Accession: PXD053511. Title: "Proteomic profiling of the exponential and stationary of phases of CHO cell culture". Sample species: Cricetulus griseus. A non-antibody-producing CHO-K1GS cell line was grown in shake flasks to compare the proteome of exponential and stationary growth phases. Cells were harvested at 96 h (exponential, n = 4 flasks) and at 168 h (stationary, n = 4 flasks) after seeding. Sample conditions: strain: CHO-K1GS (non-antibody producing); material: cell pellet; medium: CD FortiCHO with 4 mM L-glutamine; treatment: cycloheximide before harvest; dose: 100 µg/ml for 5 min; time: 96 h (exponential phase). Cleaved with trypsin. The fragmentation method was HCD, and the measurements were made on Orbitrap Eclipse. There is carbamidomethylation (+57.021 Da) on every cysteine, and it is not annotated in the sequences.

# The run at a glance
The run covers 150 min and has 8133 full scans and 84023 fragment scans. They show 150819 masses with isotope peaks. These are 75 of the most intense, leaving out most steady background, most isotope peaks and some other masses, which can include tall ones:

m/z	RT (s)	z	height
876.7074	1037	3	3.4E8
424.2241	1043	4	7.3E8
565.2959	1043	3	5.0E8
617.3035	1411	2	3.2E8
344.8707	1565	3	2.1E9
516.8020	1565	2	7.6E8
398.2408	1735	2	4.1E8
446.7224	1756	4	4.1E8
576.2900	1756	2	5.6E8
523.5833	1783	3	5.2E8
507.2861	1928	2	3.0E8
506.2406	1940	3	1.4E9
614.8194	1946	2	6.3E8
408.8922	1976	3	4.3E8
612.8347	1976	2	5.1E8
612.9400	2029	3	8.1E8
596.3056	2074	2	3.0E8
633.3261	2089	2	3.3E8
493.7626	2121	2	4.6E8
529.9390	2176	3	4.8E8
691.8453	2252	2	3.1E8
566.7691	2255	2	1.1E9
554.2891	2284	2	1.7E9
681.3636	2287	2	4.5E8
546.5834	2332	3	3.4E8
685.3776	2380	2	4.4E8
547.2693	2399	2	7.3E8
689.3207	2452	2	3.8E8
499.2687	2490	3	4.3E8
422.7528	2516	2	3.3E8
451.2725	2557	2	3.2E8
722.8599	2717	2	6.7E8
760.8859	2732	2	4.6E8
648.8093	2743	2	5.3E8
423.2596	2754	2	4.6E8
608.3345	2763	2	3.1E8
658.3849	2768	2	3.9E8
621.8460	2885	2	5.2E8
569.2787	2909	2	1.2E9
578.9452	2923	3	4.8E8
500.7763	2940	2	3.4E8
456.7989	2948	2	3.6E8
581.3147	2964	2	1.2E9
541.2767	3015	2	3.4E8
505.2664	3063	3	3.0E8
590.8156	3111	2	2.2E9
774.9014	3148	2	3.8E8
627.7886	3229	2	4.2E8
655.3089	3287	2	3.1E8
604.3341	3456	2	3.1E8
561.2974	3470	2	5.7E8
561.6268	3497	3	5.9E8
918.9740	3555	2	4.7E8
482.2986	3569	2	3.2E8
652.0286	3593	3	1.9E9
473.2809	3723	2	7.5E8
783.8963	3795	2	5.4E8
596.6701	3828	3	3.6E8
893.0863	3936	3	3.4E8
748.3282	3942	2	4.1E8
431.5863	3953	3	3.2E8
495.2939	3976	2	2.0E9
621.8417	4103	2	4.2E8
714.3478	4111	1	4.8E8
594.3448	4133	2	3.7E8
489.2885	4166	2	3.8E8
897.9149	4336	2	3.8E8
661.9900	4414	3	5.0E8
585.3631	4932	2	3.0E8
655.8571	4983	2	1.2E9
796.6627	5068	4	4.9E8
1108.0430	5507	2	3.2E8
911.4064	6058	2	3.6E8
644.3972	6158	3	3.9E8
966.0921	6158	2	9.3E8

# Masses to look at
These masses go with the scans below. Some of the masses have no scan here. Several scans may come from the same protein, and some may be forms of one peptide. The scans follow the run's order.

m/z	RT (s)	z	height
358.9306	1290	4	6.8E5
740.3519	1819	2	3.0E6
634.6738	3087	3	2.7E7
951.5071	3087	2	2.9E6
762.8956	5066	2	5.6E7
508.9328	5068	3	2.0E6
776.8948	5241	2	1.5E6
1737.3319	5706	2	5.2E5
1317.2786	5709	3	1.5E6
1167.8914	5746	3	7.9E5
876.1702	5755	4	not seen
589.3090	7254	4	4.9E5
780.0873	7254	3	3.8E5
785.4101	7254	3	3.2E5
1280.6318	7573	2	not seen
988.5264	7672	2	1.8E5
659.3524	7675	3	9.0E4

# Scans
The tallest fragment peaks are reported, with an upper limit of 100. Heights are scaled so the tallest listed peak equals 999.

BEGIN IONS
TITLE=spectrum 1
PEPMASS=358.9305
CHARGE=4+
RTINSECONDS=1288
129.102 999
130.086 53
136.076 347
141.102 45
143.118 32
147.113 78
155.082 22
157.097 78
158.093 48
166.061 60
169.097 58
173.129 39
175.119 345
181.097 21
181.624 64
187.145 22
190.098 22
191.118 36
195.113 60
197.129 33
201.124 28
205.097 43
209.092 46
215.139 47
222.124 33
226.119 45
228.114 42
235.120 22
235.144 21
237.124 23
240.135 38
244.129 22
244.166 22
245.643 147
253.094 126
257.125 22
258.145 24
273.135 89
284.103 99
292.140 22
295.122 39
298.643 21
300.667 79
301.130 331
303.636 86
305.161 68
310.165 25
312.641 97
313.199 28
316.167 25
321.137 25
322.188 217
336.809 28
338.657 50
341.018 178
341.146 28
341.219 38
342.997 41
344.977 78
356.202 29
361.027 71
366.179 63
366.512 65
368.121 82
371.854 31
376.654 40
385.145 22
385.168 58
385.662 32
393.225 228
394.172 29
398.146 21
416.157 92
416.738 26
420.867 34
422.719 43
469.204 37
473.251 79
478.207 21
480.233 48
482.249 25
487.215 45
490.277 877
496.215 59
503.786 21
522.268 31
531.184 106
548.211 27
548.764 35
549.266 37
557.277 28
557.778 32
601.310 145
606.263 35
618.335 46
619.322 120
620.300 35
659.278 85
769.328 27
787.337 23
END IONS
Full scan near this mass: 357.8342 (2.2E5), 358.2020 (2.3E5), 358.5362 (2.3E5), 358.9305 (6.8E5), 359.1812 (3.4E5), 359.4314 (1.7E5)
Matched peaks:
| m/z | ion |
|---|---|
| 175.119 | y1 +R |
| 322.188 | y2 +F |
| 393.225 | y3 +A |
| 490.277 | y4 +P |
| 245.643 | y4++ |
| 618.335 | y5 +Q |
| 557.277 | y9++ |
| 371.854 | y9+++ |
| 157.097 | b2 +GV |
| 158.093 | y1-NH3 |
| 305.161 | y2-NH3 |
| 473.251 | y4-NH3 |
| 601.310 | y5-NH3 |
| 422.719 | y7-NH3++ |
| 480.233 | y8-NH3++ |
| 548.764 | y9-NH3++ |
| 129.102 | a2 |
| 141.102 | internal PA-CO |
| 169.097 | internal PA |
| 226.119 | internal QP |
| 244.129 | internal DK |
| 253.094 | internal HD |
| 273.135 | internal YH-CO |
| 301.130 | internal YH |
| 316.167 | internal PAF |
| 368.121 | internal HDD |
| 416.157 | internal YHD |
| 487.215 | internal DDKQ |
| 496.215 | internal HDDK |
| 531.184 | internal YHDD |
| 136.076 | imm(Y) |
| 549.266 | y9-NH3++ 13C |
| 557.778 | y9++ 13C |
Best hit: GVYHDDKQPAFR
Confidence: confident, 99%
Protein: Glucoside xylosyltransferase 1 (Gxylt1, A0A9J7JBZ7)

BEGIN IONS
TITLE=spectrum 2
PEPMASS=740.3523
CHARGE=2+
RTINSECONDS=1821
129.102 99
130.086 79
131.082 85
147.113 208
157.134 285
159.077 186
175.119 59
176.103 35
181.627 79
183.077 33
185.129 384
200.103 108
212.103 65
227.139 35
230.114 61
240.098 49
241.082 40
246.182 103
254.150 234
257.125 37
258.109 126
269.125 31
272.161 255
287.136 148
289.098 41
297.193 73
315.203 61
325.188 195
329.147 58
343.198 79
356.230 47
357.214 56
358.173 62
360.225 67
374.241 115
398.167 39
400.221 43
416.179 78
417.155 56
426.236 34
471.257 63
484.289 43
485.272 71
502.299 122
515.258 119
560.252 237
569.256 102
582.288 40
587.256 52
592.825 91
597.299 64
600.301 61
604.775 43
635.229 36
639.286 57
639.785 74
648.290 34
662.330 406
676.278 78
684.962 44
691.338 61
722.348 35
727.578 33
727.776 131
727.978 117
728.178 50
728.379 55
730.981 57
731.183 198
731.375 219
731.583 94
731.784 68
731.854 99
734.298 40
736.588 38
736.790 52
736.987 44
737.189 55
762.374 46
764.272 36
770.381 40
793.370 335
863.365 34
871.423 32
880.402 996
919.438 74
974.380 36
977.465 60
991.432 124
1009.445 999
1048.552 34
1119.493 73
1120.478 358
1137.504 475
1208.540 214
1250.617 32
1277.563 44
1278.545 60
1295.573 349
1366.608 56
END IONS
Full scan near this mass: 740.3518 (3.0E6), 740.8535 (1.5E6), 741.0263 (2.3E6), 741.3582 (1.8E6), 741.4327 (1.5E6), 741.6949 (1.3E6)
Matched peaks:
| m/z | ion |
|---|---|
| 147.113 | y1 +K |
| 246.182 | y2 +V |
| 374.241 | y3 +Q |
| 502.299 | y4 +Q |
| 662.330 | y5 +C |
| 793.370 | y6 +M |
| 880.402 | y7 +S |
| 1009.445 | y8 +E |
| 1137.504 | y9 +Q |
| 569.256 | y9++ |
| 1208.540 | y10 +A |
| 604.775 | y10++ |
| 1295.573 | y11 +S |
| 648.290 | y11++ |
| 1366.608 | y12 +A |
| 185.129 | b2 +LA |
| 272.161 | b3 +S |
| 343.198 | b4 +A |
| 471.257 | b5 +Q |
| 600.301 | b6 +E |
| 129.102 | y1-H2O |
| 130.086 | y1-NH3 |
| 356.230 | y3-H2O |
| 357.214 | y3-NH3 |
| 484.289 | y4-H2O |
| 485.272 | y4-NH3 |
| 991.432 | y8-H2O |
| 1119.493 | y9-H2O |
| 1120.478 | y9-NH3 |
| 560.252 | y9-H2O++ |
| 1277.563 | y11-H2O |
| 1278.545 | y11-NH3 |
| 639.286 | y11-H2O++ |
| 254.150 | b3-H2O |
| 325.188 | b4-H2O |
| 582.288 | b6-H2O |
| 157.134 | a2 |
| 315.203 | a4 |
| 131.082 | internal AS-CO |
| 159.077 | internal AS |
| 200.103 | internal AQ |
| 212.103 | internal ASA-H2O |
| 230.114 | internal ASA |
| 240.098 | internal QE-H2O |
| 257.125 | internal QQ |
| 258.109 | internal QE |
| 269.125 | internal SAQ-H2O |
| 287.136 | internal SAQ |
| 289.098 | internal CQ |
| 329.147 | internal AQE |
| 358.173 | internal ASAQ |
| 416.179 | internal SAQE |
| 417.155 | internal CQQ |
| 639.785 | y11-H2O++ 13C |
Best hit: LASAQESMCQQVK
Confidence: confident, 99%
Protein: Huntingtin-interacting protein 1 (Hip1, A0A9J7FYV6)

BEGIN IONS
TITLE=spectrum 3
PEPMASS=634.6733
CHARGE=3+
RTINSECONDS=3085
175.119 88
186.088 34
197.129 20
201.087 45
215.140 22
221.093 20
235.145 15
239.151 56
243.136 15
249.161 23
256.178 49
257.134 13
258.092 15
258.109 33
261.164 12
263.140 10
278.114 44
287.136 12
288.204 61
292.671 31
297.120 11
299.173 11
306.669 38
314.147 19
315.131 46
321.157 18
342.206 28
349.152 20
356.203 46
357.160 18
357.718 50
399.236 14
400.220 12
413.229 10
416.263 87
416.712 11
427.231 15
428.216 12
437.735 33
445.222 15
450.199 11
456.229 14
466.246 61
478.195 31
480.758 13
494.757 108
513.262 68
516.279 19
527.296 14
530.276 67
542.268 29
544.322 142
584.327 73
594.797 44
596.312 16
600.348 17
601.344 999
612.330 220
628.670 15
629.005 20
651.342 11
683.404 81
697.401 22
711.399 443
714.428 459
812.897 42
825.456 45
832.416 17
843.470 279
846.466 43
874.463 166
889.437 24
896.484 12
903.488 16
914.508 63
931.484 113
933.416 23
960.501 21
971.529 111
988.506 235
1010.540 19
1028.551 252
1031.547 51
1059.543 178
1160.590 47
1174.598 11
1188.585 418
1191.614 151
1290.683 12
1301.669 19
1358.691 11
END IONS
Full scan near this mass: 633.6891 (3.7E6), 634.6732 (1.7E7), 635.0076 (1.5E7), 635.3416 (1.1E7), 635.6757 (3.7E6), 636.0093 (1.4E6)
Matched peaks:
| m/z | ion |
|---|---|
| 175.119 | y1 +R |
| 288.204 | y2 +I |
| 416.263 | y3 +Q |
| 544.322 | y4 +Q |
| 601.344 | y5 +G |
| 714.428 | y6 +I |
| 357.718 | y6++ |
| 843.470 | y7 +E |
| 914.508 | y8 +A |
| 971.529 | y9 +G |
| 1028.551 | y10 +G |
| 1191.614 | y11 +Y |
| 596.312 | y11++ |
| 1290.683 | y12 +V |
| 256.178 | b2 +VR |
| 513.262 | b4 +PC |
| 257.134 | b4++ |
| 612.330 | b5 +V |
| 306.669 | b5++ |
| 711.399 | b6 +V |
| 356.203 | b6++ |
| 874.463 | b7 +Y |
| 437.735 | b7++ |
| 931.484 | b8 +G |
| 466.246 | b8++ |
| 988.506 | b9 +G |
| 494.757 | b9++ |
| 1059.543 | b10 +A |
| 530.276 | b10++ |
| 1188.585 | b11 +E |
| 594.797 | b11++ |
| 1301.669 | b12 +I |
| 651.342 | b12++ |
| 1358.691 | b13 +G |
| 399.236 | y3-NH3 |
| 527.296 | y4-NH3 |
| 697.401 | y6-NH3 |
| 825.456 | y7-H2O |
| 413.229 | y7-H2O++ |
| 1010.540 | y10-H2O |
| 1174.598 | y11-NH3 |
| 239.151 | b2-NH3 |
| 683.404 | a6 |
| 846.466 | a7 |
| 903.488 | a8 |
| 1031.547 | a10 |
| 1160.590 | a11 |
| 628.670 | parent-H2O+++ |
| 186.088 | internal GQ |
| 201.087 | internal AE |
| 215.140 | internal EI-CO |
| 221.093 | internal YG |
| 235.145 | internal VY-CO |
| 243.136 | internal EI |
| 258.092 | internal PC |
| 258.109 | internal GAE |
| 263.140 | internal VY |
| 278.114 | internal YGG |
| 299.173 | internal IGQ |
| 314.147 | internal GQQ |
| 315.131 | internal GGAE |
| 349.152 | internal YGGA |
| 357.160 | internal PCV |
| 427.231 | internal IGQQ |
| 428.216 | internal EIGQ |
| 456.229 | internal PCVV |
| 629.005 | parent-H2O+++ 13C |
Best hit: VRPCVVYGGAEIGQQIR
Confidence: confident, 99%
Protein: RNA helicase (Ddx3x, G3GSH5)

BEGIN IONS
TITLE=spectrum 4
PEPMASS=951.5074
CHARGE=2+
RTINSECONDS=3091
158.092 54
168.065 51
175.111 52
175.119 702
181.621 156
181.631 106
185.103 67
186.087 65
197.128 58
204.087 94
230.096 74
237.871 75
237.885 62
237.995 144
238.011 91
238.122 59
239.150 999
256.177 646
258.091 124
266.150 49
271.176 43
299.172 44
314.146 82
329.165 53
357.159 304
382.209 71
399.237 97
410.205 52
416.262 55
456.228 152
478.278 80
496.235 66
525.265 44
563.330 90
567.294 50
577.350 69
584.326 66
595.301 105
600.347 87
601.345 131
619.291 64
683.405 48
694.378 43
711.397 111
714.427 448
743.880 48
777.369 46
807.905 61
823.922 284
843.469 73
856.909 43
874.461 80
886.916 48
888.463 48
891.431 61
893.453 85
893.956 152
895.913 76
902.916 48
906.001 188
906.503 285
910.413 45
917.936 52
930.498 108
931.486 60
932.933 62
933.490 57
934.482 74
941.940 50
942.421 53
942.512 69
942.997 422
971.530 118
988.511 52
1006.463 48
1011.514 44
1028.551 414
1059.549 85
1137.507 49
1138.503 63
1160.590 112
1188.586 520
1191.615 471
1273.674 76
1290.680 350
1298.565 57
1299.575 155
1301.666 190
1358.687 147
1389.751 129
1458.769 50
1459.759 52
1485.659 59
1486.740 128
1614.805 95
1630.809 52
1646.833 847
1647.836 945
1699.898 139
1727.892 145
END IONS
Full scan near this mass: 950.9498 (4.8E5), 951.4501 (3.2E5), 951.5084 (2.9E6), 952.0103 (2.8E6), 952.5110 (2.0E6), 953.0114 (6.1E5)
The same neutral mass as scan 3, in a different charge state and at about the same time. The peaks in common include that scan's y3, y5, y6, y7, y9, y10, y11 and y12.
Matched peaks:
| m/z | ion |
|---|---|
| 175.119 | y1 +R |
| 416.262 | y3 +QI |
| 601.345 | y5 +GQ |
| 714.427 | y6 +I |
| 843.469 | y7 +E |
| 971.530 | y9 +GA |
| 1028.551 | y10 +G |
| 1191.615 | y11 +Y |
| 1290.680 | y12 +V |
| 1389.751 | y13 +V |
| 1646.833 | y15 +PC |
| 823.922 | y15++ |
| 256.177 | b2 +VR |
| 711.397 | b6 |
| 874.461 | b7 +Y |
| 931.486 | b8 +G |
| 988.511 | b9 +G |
| 1059.549 | b10 +A |
| 1188.586 | b11 +E |
| 1301.666 | b12 +I |
| 1358.687 | b13 +G |
| 1486.740 | b14 +Q |
| 743.880 | b14++ |
| 1614.805 | b15 +Q |
| 807.905 | b15++ |
| 1727.892 | b16 +I |
| 158.092 | y1-NH3 |
| 271.176 | y2-NH3 |
| 399.237 | y3-NH3 |
| 1011.514 | y10-NH3 |
| 893.453 | y16-NH3++ |
| 239.150 | b2-NH3 |
| 496.235 | b4-NH3 |
| 595.301 | b5-NH3 |
| 694.378 | b6-NH3 |
| 683.405 | a6 |
| 1160.590 | a11 |
| 1273.674 | a12 |
| 1699.898 | a16 |
| 942.997 | parent-NH3++ |
| 186.087 | internal GQ |
| 230.096 | internal PC-CO |
| 258.091 | internal PC |
| 299.172 | internal IGQ |
| 314.146 | internal GQQ |
| 357.159 | internal PCV |
| 456.228 | internal PCVV |
| 619.291 | internal PCVVY |
| 893.956 | y16-NH3++ 13C |
| 1647.836 | y15 13C |
Best hit: VRPCVVYGGAEIGQQIR
Confidence: confident, 99%
Protein: RNA helicase (Ddx3x, G3GSH5)

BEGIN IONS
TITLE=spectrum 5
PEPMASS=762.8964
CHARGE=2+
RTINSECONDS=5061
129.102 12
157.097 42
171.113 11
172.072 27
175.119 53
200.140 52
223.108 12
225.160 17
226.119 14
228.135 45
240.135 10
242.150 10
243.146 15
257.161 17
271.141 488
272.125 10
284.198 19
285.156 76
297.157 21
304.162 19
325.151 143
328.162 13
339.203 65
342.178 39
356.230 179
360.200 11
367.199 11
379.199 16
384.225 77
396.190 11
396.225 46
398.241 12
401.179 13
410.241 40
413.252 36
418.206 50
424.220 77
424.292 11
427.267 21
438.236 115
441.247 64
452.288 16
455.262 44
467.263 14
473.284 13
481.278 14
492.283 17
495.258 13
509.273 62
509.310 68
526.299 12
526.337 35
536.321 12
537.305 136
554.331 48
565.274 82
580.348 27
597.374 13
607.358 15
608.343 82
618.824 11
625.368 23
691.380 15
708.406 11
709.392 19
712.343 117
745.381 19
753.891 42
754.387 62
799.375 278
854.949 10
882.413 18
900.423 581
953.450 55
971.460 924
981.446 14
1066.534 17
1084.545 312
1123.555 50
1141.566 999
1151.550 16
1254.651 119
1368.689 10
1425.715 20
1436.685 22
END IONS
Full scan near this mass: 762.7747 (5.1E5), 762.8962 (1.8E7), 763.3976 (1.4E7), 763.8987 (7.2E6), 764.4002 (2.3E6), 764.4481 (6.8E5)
Matched peaks:
| m/z | ion |
|---|---|
| 175.119 | y1 +R |
| 304.162 | y2 +E |
| 418.206 | y3 +N |
| 565.274 | y4 +F |
| 712.343 | y5 +F |
| 799.375 | y6 +S |
| 900.423 | y7 +T |
| 971.460 | y8 +A |
| 1084.545 | y9 +L |
| 1141.566 | y10 +G |
| 1254.651 | y11 +L |
| 1368.689 | y12 +N |
| 1425.715 | y13 +G |
| 157.097 | b2 +VG |
| 271.141 | b3 +N |
| 384.225 | b4 +L |
| 441.247 | b5 +G |
| 554.331 | b6 +L |
| 625.368 | b7 +A |
| 401.179 | y3-NH3 |
| 882.413 | y7-H2O |
| 953.450 | y8-H2O |
| 1066.534 | y9-H2O |
| 1123.555 | y10-H2O |
| 618.824 | y11-H2O++ |
| 367.199 | b4-NH3 |
| 424.220 | b5-NH3 |
| 536.321 | b6-H2O |
| 537.305 | b6-NH3 |
| 607.358 | b7-H2O |
| 608.343 | b7-NH3 |
| 708.406 | b8-H2O |
| 709.392 | b8-NH3 |
| 129.102 | a2 |
| 243.146 | a3 |
| 356.230 | a4 |
| 413.252 | a5 |
| 526.337 | a6 |
| 597.374 | a7 |
| 753.891 | parent-H2O++ |
| 754.387 | parent-NH3++ |
| 171.113 | internal LG |
| 172.072 | internal GN |
| 200.140 | internal NL-CO |
| 228.135 | internal NL |
| 242.150 | internal GLA |
| 284.198 | internal LGL |
| 285.156 | internal GNL |
| 342.178 | internal GNLG |
| 398.241 | internal NLGL |
Best hit: VGNLGLATSFFNER
Confidence: confident, 99%
Protein: RNA helicase (Ddx3x, G3GSH5)

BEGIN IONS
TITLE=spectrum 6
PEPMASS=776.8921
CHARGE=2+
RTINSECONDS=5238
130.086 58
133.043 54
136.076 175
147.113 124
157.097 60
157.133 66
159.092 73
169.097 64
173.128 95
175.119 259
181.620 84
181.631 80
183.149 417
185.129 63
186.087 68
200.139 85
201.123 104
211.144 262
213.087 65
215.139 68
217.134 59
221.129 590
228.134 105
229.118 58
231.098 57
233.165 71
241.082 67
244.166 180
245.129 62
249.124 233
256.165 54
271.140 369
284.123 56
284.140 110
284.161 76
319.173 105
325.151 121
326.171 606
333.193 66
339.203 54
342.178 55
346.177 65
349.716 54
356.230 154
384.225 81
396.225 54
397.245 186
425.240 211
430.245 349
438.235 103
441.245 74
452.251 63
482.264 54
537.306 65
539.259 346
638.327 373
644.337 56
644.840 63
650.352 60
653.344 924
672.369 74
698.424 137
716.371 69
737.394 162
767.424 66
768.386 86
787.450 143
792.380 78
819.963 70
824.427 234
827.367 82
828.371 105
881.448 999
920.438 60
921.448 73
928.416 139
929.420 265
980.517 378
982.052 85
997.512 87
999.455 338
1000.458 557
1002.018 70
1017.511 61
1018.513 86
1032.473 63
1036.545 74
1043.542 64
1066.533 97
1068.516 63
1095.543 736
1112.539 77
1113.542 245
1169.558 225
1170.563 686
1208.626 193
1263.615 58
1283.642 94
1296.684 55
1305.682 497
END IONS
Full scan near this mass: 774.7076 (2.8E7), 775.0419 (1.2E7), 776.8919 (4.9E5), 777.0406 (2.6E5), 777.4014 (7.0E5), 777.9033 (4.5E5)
Matched peaks:
| m/z | ion |
|---|---|
| 175.119 | y1 +R |
| 827.367 | y6 |
| 928.416 | y7 +T |
| 999.455 | y8 +A |
| 1112.539 | y9 +L |
| 1169.558 | y10 +G |
| 157.097 | b2 +VG |
| 271.140 | b3 +N |
| 384.225 | b4 +L |
| 441.245 | b5 +G |
| 537.306 | b6-NH3 |
| 356.230 | a4 |
Best hit: VGNLGLATS(+27.99)FFNER
Confidence: doubtful, 35%
Protein: RNA helicase (Ddx3x, G3GSH5), if the peptide is right

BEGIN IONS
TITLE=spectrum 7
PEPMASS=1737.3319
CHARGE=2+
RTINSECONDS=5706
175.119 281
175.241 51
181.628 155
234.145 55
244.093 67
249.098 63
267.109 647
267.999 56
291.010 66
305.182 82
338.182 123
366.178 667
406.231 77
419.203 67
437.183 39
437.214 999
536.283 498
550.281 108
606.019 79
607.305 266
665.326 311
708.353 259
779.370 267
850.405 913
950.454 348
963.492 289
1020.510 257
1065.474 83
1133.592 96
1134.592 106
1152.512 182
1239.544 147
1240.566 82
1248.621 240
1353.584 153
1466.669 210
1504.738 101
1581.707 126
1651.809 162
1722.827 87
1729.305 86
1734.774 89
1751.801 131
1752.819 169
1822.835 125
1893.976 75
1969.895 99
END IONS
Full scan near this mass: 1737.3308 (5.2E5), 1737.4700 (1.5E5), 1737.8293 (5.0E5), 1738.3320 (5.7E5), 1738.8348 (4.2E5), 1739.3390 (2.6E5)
Matched peaks:
| m/z | ion |
|---|---|
| 234.145 | y2 +SK |
| 305.182 | y3 +A |
| 406.231 | y4 +T |
| 550.281 | y6 +GS |
| 607.305 | y7 +G |
| 708.353 | y8 +T |
| 950.454 | y10 +NQ |
| 1065.474 | y11 +D |
| 1152.512 | y12 +S |
| 1239.544 | y13 +S |
| 1353.584 | y14 +N |
| 1466.669 | y15 +L |
| 1581.707 | y16 +D |
| 1751.801 | y18 +GL |
| 1822.835 | y19 +A |
| 1969.895 | y20 +F |
| 267.109 | b2 +(+42.01)-SH |
| 366.178 | b3 +V |
| 437.214 | b4 +A |
| 536.283 | b5 +V |
| 665.326 | b6 +E |
| 779.370 | b7 +N |
| 850.405 | b8 +A |
| 963.492 | b9 +L |
| 1020.510 | b10 +G |
| 1133.592 | b11 +L |
| 1248.621 | b12 +D |
| 1504.738 | b14 +QQ |
| 1651.809 | b15 +F |
| 1722.827 | b16 +A |
| 1734.774 | y18-NH3 |
| 249.098 | b2-H2O |
| 419.203 | b4-H2O |
| 338.182 | a3 |
| 244.093 | internal EN |
| 1134.592 | b11 13C |
| 1752.819 | y18 13C |
Best hit: (+42.01)-SHVAVENALGLDQQFAGLDLNSSDNQTGGSTASK
Confidence: confident, 99%
Protein: RNA helicase (Ddx3x, G3GSH5)

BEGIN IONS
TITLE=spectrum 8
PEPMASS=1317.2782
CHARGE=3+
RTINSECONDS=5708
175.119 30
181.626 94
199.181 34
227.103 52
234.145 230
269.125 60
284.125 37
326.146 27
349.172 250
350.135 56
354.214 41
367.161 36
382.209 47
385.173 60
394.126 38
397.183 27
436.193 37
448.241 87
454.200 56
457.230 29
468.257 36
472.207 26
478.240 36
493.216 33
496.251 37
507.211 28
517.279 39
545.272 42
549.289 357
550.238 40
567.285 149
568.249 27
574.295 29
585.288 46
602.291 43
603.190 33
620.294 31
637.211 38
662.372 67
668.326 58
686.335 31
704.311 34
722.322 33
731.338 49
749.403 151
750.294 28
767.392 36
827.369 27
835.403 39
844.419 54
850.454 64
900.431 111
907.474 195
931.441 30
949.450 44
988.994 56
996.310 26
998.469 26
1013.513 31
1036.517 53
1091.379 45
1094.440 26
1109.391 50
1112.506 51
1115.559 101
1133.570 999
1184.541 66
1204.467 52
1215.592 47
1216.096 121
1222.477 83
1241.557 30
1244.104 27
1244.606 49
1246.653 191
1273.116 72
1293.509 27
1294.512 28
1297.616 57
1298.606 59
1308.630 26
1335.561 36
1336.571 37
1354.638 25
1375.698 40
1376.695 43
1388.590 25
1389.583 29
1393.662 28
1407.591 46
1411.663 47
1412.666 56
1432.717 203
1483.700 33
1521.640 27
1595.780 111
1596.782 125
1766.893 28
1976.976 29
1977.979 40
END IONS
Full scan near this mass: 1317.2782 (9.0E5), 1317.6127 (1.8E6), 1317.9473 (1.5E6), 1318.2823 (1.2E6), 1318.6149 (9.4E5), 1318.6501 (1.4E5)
Matched peaks: no ion series assigned
Best hit: no peptide assigned

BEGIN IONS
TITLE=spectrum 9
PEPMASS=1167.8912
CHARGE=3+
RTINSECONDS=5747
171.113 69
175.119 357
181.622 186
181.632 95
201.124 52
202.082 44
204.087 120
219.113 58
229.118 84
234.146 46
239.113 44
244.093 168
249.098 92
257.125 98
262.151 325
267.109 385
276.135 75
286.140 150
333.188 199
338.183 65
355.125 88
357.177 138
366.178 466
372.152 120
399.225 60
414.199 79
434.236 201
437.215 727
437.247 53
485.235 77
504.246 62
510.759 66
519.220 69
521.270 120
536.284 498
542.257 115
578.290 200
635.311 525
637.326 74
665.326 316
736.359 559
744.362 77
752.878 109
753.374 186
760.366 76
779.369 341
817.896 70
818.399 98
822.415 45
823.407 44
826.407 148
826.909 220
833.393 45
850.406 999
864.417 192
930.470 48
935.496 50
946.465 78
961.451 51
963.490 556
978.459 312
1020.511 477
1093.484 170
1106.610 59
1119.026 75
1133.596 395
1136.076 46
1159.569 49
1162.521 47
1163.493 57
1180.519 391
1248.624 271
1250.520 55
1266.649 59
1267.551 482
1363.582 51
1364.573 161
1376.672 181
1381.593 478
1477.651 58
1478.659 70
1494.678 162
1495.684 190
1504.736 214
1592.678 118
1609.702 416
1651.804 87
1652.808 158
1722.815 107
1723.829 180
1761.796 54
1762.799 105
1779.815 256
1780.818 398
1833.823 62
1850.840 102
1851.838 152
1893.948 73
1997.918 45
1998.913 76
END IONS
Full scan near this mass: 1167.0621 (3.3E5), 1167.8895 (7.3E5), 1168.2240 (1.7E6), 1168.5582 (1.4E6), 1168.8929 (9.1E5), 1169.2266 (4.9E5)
Matched peaks:
| m/z | ion |
|---|---|
| 175.119 | y1 +R |
| 262.151 | y2 +S |
| 333.188 | y3 +A |
| 434.236 | y4 +T |
| 521.270 | y5 +S |
| 578.290 | y6 +G |
| 635.311 | y7 +G |
| 736.359 | y8 +T |
| 864.417 | y9 +Q |
| 978.459 | y10 +N |
| 1093.484 | y11 +D |
| 1180.519 | y12 +S |
| 1267.551 | y13 +S |
| 1381.593 | y14 +N |
| 1494.678 | y15 +L |
| 1609.702 | y16 +D |
| 1779.815 | y18 +GL |
| 1850.840 | y19 +A |
| 1997.918 | y20 +F |
| 267.109 | b2 +(+42.01)-SH |
| 366.178 | b3 +V |
| 437.215 | b4 +A |
| 219.113 | b4++ |
| 536.284 | b5 +V |
| 665.326 | b6 +E |
| 779.369 | b7 +N |
| 850.406 | b8 +A |
| 963.490 | b9 +L |
| 1020.511 | b10 +G |
| 510.759 | b10++ |
| 1133.596 | b11 +L |
| 1248.624 | b12 +D |
| 1376.672 | b13 +Q |
| 1504.736 | b14 +Q |
| 752.878 | b14++ |
| 1651.804 | b15 +F |
| 826.407 | b15++ |
| 504.246 | y5-NH3 |
| 1163.493 | y12-NH3 |
| 1250.520 | y13-NH3 |
| 1363.582 | y14-H2O |
| 1364.573 | y14-NH3 |
| 1477.651 | y15-NH3 |
| 1592.678 | y16-NH3 |
| 1761.796 | y18-H2O |
| 1762.799 | y18-NH3 |
| 1833.823 | y19-NH3 |
| 249.098 | b2-H2O |
| 946.465 | b9-NH3 |
| 744.362 | b14-NH3++ |
| 817.896 | b15-NH3++ |
| 239.113 | a2 |
| 338.183 | a3 |
| 822.415 | a8 |
| 935.496 | a9 |
| 171.113 | internal VA |
| 201.124 | internal VE-CO |
| 202.082 | internal NS |
| 229.118 | internal VE |
| 244.093 | internal EN |
| 257.125 | internal QQ |
| 276.135 | internal QF |
| 286.140 | internal GLD |
| 357.177 | internal LDQ |
| 372.152 | internal DQQ |
| 399.225 | internal VAVE |
| 414.199 | internal AVEN |
| 485.235 | internal LDQQ |
| 519.220 | internal DQQF |
| 753.374 | b14++ 13C |
| 818.399 | b15-NH3++ 13C |
| 826.909 | b15++ 13C |
| 1478.659 | y15-NH3 13C |
| 1495.684 | y15 13C |
| 1652.808 | b15 13C |
| 1780.818 | y18 13C |
| 1851.838 | y19 13C |
| 1998.913 | y20 13C |
Best hit: (+42.01)-SHVAVENALGLDQQFAGLDLNSSDNQTGGSTASR
Confidence: confident, 99%
Protein: a variant or close relative of RNA helicase (Ddx3x, G3GSH5)

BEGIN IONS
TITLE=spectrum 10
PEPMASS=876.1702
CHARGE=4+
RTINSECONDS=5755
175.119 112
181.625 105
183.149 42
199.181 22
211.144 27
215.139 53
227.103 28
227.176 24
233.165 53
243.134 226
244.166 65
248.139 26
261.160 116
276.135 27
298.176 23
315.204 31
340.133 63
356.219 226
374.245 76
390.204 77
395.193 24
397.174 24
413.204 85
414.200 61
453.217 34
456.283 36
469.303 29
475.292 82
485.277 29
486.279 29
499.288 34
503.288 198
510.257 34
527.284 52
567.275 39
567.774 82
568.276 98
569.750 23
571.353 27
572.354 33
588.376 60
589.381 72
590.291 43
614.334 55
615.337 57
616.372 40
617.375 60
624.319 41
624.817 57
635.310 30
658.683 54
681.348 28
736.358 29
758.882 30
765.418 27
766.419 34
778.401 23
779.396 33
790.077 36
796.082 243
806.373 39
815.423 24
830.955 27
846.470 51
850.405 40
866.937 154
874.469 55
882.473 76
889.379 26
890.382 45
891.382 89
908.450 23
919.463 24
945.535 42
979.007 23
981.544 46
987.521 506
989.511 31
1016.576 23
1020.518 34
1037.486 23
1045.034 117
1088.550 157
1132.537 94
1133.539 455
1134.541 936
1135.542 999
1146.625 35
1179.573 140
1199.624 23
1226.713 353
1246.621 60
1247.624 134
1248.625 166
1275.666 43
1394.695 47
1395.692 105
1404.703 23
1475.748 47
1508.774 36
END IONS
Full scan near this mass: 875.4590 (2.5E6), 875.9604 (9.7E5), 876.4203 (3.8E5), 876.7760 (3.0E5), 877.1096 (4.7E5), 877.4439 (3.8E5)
The same neutral mass as scan 9, at another charge and at about the same time. The peaks in common include scan 9's b8, b10, b12, y1, y7 and y8.
Matched peaks:
| m/z | ion |
|---|---|
| 175.119 | y1 +R |
| 635.310 | y7 |
| 736.358 | y8 +T |
| 850.405 | b8 |
| 1020.518 | b10 +LG |
| 1248.625 | b12 +LD |
| 624.817 | b12++ |
Best hit: (+42.01)-SHVAVENALGLDQQFAGLDLNSSDNQTGGSTASR
Confidence: tentative, 60%
Protein: a variant or close relative of RNA helicase (Ddx3x, G3GSH5), if the peptide is right
Probable co-eluting peptide: LGNELPLAVASTADLIR (2+), giving b4 414.200, b5 527.284, y8 846.470, y9 945.535, y10 1016.576, y12 1226.713

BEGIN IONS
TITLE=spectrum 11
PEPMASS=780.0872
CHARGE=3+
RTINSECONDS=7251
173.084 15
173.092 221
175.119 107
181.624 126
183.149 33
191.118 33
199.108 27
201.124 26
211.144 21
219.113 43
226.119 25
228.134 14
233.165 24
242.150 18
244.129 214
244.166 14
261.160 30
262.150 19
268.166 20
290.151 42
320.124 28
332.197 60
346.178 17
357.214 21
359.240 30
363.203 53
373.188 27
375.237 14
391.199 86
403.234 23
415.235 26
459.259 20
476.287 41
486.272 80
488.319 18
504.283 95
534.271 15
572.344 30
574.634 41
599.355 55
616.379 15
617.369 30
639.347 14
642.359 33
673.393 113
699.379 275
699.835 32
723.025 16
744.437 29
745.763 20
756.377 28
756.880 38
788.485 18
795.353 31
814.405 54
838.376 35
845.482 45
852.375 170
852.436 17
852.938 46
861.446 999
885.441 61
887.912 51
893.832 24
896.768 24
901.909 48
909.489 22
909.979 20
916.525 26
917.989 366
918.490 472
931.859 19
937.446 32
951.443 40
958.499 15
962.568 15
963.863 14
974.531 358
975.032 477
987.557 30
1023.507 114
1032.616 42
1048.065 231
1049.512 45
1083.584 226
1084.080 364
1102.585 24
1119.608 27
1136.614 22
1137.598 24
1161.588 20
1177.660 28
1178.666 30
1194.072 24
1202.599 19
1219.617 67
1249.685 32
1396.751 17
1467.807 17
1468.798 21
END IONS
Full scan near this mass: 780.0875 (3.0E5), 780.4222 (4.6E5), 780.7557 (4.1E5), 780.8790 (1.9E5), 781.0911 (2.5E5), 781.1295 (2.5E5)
Matched peaks: no ion series assigned
Best hit: no confident match

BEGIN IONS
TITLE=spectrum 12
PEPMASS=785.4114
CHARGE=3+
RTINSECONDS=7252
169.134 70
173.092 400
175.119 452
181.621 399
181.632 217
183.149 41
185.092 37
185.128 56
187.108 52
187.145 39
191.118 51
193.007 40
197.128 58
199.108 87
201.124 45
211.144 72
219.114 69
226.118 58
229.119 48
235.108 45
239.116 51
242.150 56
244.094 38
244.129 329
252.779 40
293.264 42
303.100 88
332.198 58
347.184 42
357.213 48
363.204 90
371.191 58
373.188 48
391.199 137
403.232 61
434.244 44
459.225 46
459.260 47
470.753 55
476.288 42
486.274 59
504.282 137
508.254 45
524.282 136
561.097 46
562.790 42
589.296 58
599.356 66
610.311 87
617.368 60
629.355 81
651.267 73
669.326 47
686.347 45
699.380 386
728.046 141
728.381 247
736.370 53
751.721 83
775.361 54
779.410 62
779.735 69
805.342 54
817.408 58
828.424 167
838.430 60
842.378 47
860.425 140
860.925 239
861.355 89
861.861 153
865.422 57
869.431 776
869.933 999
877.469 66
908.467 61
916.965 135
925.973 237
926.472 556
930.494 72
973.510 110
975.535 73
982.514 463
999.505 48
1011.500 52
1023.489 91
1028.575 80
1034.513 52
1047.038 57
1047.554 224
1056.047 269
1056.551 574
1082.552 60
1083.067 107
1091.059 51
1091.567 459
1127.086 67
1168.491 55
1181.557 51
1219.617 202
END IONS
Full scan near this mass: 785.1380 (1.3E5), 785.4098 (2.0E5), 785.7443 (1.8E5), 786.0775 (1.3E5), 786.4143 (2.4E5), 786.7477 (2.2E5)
Matched peaks:
| m/z | ion |
|---|---|
| 175.119 | y1 +R |
| 699.380 | y7 |
| 869.431 | y16++ |
| 925.973 | y17++ +L |
| 982.514 | y18++ +L |
| 1056.047 | y19++ +F |
| 1091.567 | y20++ +A |
| 728.046 | y20+++ |
| 1127.086 | y21++ +A |
| 173.092 | b2 +TA |
| 244.129 | b3 +A |
| 391.199 | b4 +F |
| 504.282 | b5 +L |
| 617.368 | b6 +L |
| 860.425 | y16-H2O++ |
| 860.925 | y16-NH3++ |
| 916.965 | y17-H2O++ |
| 973.510 | y18-H2O++ |
| 1047.038 | y19-H2O++ |
| 1082.552 | y20-H2O++ |
| 1083.067 | y20-NH3++ |
| 226.118 | b3-H2O |
| 373.188 | b4-H2O |
| 486.274 | b5-H2O |
| 599.356 | b6-H2O |
| 363.204 | a4 |
| 476.288 | a5 |
| 779.410 | parent-H2O+++ |
| 779.735 | parent-NH3+++ |
| 183.149 | internal LP-CO |
| 185.128 | internal AL |
| 191.118 | internal AF-CO |
| 201.124 | internal LS |
| 211.144 | internal LP |
| 219.114 | internal AF |
| 235.108 | internal YA |
| 242.150 | internal QI |
| 332.198 | internal AFL |
| 371.191 | internal GEAL |
| 403.232 | internal AAFL |
| 728.381 | y20+++ 13C |
| 869.933 | y16++ 13C |
| 1056.551 | y19++ 13C |
Best hit: TAAFLLPILSQIYADGPGEALR with a potassium ion in place of a proton (+37.956 Da) (unlocalised)
Confidence: tentative, 40%
Protein: RNA helicase (Ddx3x, G3GSH5), if the peptide is right

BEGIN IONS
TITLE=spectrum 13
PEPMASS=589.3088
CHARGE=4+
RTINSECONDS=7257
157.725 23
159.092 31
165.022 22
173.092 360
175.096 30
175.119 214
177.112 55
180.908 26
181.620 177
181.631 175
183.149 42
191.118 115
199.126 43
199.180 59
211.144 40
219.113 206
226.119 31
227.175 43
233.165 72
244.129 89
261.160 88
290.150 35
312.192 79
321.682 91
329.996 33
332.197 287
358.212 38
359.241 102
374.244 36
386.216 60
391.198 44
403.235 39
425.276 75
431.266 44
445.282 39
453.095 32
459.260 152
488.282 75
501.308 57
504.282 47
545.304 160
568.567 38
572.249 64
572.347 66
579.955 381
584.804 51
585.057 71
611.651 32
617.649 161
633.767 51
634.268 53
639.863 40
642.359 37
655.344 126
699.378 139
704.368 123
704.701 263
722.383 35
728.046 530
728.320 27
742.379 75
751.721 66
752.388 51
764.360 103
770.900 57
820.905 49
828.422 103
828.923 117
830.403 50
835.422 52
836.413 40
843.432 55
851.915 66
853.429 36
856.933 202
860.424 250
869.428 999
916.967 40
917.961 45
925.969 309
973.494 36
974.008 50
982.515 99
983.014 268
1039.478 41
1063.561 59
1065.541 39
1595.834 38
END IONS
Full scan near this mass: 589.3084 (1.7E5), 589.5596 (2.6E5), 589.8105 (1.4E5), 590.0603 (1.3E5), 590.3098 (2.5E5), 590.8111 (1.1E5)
Matched peaks:
| m/z | ion |
|---|---|
| 175.119 | y1 +R |
| 359.241 | y3 +AL |
| 488.282 | y4 +E |
| 545.304 | y5 +G |
| 642.359 | y6 +P |
| 321.682 | y6++ |
| 699.378 | y7 +G |
| 764.360 | y14++ |
| 820.905 | y15++ +I |
| 869.428 | y16++ +P |
| 925.969 | y17++ +L |
| 982.515 | y18++ +L |
| 173.092 | b2 +TA |
| 244.129 | b3 +A |
| 391.198 | b4 +F |
| 504.282 | b5 +L |
| 860.424 | y16-H2O++ |
| 916.967 | y17-H2O++ |
| 974.008 | y18-NH3++ |
| 226.119 | b3-H2O |
| 584.804 | parent-H2O++++ |
| 290.150 | internal AAF |
| 332.197 | internal AFL |
| 374.244 | internal FLL |
| 403.235 | internal AAFL |
| 445.282 | internal AFLL |
| 585.057 | parent-H2O++++ 13C |
Best hit: TAAFLLPILSQIYADGPGEALR with a calcium ion in place of two protons (+37.947 Da) (unlocalised)
Confidence: fairly confident, 90%
Protein: RNA helicase (Ddx3x, G3GSH5)

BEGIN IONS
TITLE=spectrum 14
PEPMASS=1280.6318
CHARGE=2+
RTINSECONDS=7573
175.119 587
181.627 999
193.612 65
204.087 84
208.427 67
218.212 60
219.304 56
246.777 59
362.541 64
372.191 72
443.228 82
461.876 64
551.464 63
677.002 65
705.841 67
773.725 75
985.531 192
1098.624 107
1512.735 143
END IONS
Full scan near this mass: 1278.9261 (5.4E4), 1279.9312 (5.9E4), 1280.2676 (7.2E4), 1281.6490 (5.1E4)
Matched peaks: no ion series assigned
Best hit: not identified

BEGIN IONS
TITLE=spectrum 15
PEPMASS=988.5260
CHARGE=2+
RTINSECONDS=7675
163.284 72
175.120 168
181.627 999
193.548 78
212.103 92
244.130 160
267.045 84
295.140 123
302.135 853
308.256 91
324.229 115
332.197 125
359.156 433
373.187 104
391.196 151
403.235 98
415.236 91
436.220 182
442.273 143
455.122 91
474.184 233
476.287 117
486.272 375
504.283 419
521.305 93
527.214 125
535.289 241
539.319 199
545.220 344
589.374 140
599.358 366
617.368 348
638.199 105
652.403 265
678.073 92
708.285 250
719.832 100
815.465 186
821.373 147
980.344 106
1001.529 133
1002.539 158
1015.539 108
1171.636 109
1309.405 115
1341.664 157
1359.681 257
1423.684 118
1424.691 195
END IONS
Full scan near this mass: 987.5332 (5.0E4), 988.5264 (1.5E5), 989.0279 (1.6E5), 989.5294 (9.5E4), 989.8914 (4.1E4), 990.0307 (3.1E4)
Compared with scan 13, this peptide measures about 378.17 Da lighter. Shared peaks include scan 13's b3, b4 and b5.
Matched peaks:
| m/z | ion |
|---|---|
| 302.135 | y3 +PGE |
| 359.156 | y4 +G |
| 474.184 | y5 +D |
| 545.220 | y6 +A |
| 708.285 | y7 +Y |
| 821.373 | y8 +I |
| 1359.681 | y13 |
| 244.130 | b3 +TAA |
| 391.196 | b4 +F |
| 504.283 | b5 +L |
| 617.368 | b6 +L |
| 527.214 | y6-H2O |
| 1341.664 | y13-H2O |
| 373.187 | b4-H2O |
| 486.272 | b5-H2O |
| 599.358 | b6-H2O |
| 476.287 | a5 |
| 589.374 | a6 |
| 212.103 | internal GPG |
| 324.229 | internal LLP |
| 332.197 | internal AFL |
| 403.235 | internal AAFL |
| 539.319 | internal PILSQ |
| 652.403 | internal PILSQI |
Best hit: TAAFLLPILSQIYADGPGE
Confidence: confident, 99%
Protein: RNA helicase (Ddx3x, G3GSH5)

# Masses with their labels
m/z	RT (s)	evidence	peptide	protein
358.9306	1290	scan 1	GVYHDDKQPAFR	Gxylt1
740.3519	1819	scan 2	LASAQESMCQQVK	Hip1
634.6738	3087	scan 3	VRPCVVYGGAEIGQQIR	Ddx3x
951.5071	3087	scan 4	VRPCVVYGGAEIGQQIR	Ddx3x
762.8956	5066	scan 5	VGNLGLATSFFNER	Ddx3x
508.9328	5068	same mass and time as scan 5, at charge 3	VGNLGLATSFFNER	Ddx3x
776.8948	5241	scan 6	VGNLGLATS(+27.99)FFNER (only a guess)	Ddx3x, if the peptide is right
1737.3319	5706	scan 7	(+42.01)-SHVAVENALGLDQQFAGLDLNSSDNQTGGSTASK	Ddx3x
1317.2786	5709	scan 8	not assigned	-
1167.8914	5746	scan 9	(+42.01)-SHVAVENALGLDQQFAGLDLNSSDNQTGGSTASR	a variant or close relative of Ddx3x
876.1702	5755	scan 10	(+42.01)-SHVAVENALGLDQQFAGLDLNSSDNQTGGSTASR (uncertain)	a variant or close relative of Ddx3x, if the peptide is right
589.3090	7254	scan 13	TAAFLLPILSQIYADGPGEALR and a calcium ion in place of two protons (+37.947 Da), position not fixed by the fragments	Ddx3x
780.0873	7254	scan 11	not assigned	-
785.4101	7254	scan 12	TAAFLLPILSQIYADGPGEALR with a potassium ion in place of a proton (+37.956 Da); the site is not settled (only a guess)	Ddx3x, if the peptide is right
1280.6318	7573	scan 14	not assigned	-
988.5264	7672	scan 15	TAAFLLPILSQIYADGPGE	Ddx3x
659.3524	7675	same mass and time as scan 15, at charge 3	TAAFLLPILSQIYADGPGE	Ddx3x

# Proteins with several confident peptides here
- Scans 3, 4, 5, 7, 9, 13 and 15: 6 peptides of RNA helicase (Ddx3x, G3GSH5) or of its close relatives. Scans 6, 10 and 12 may belong here too.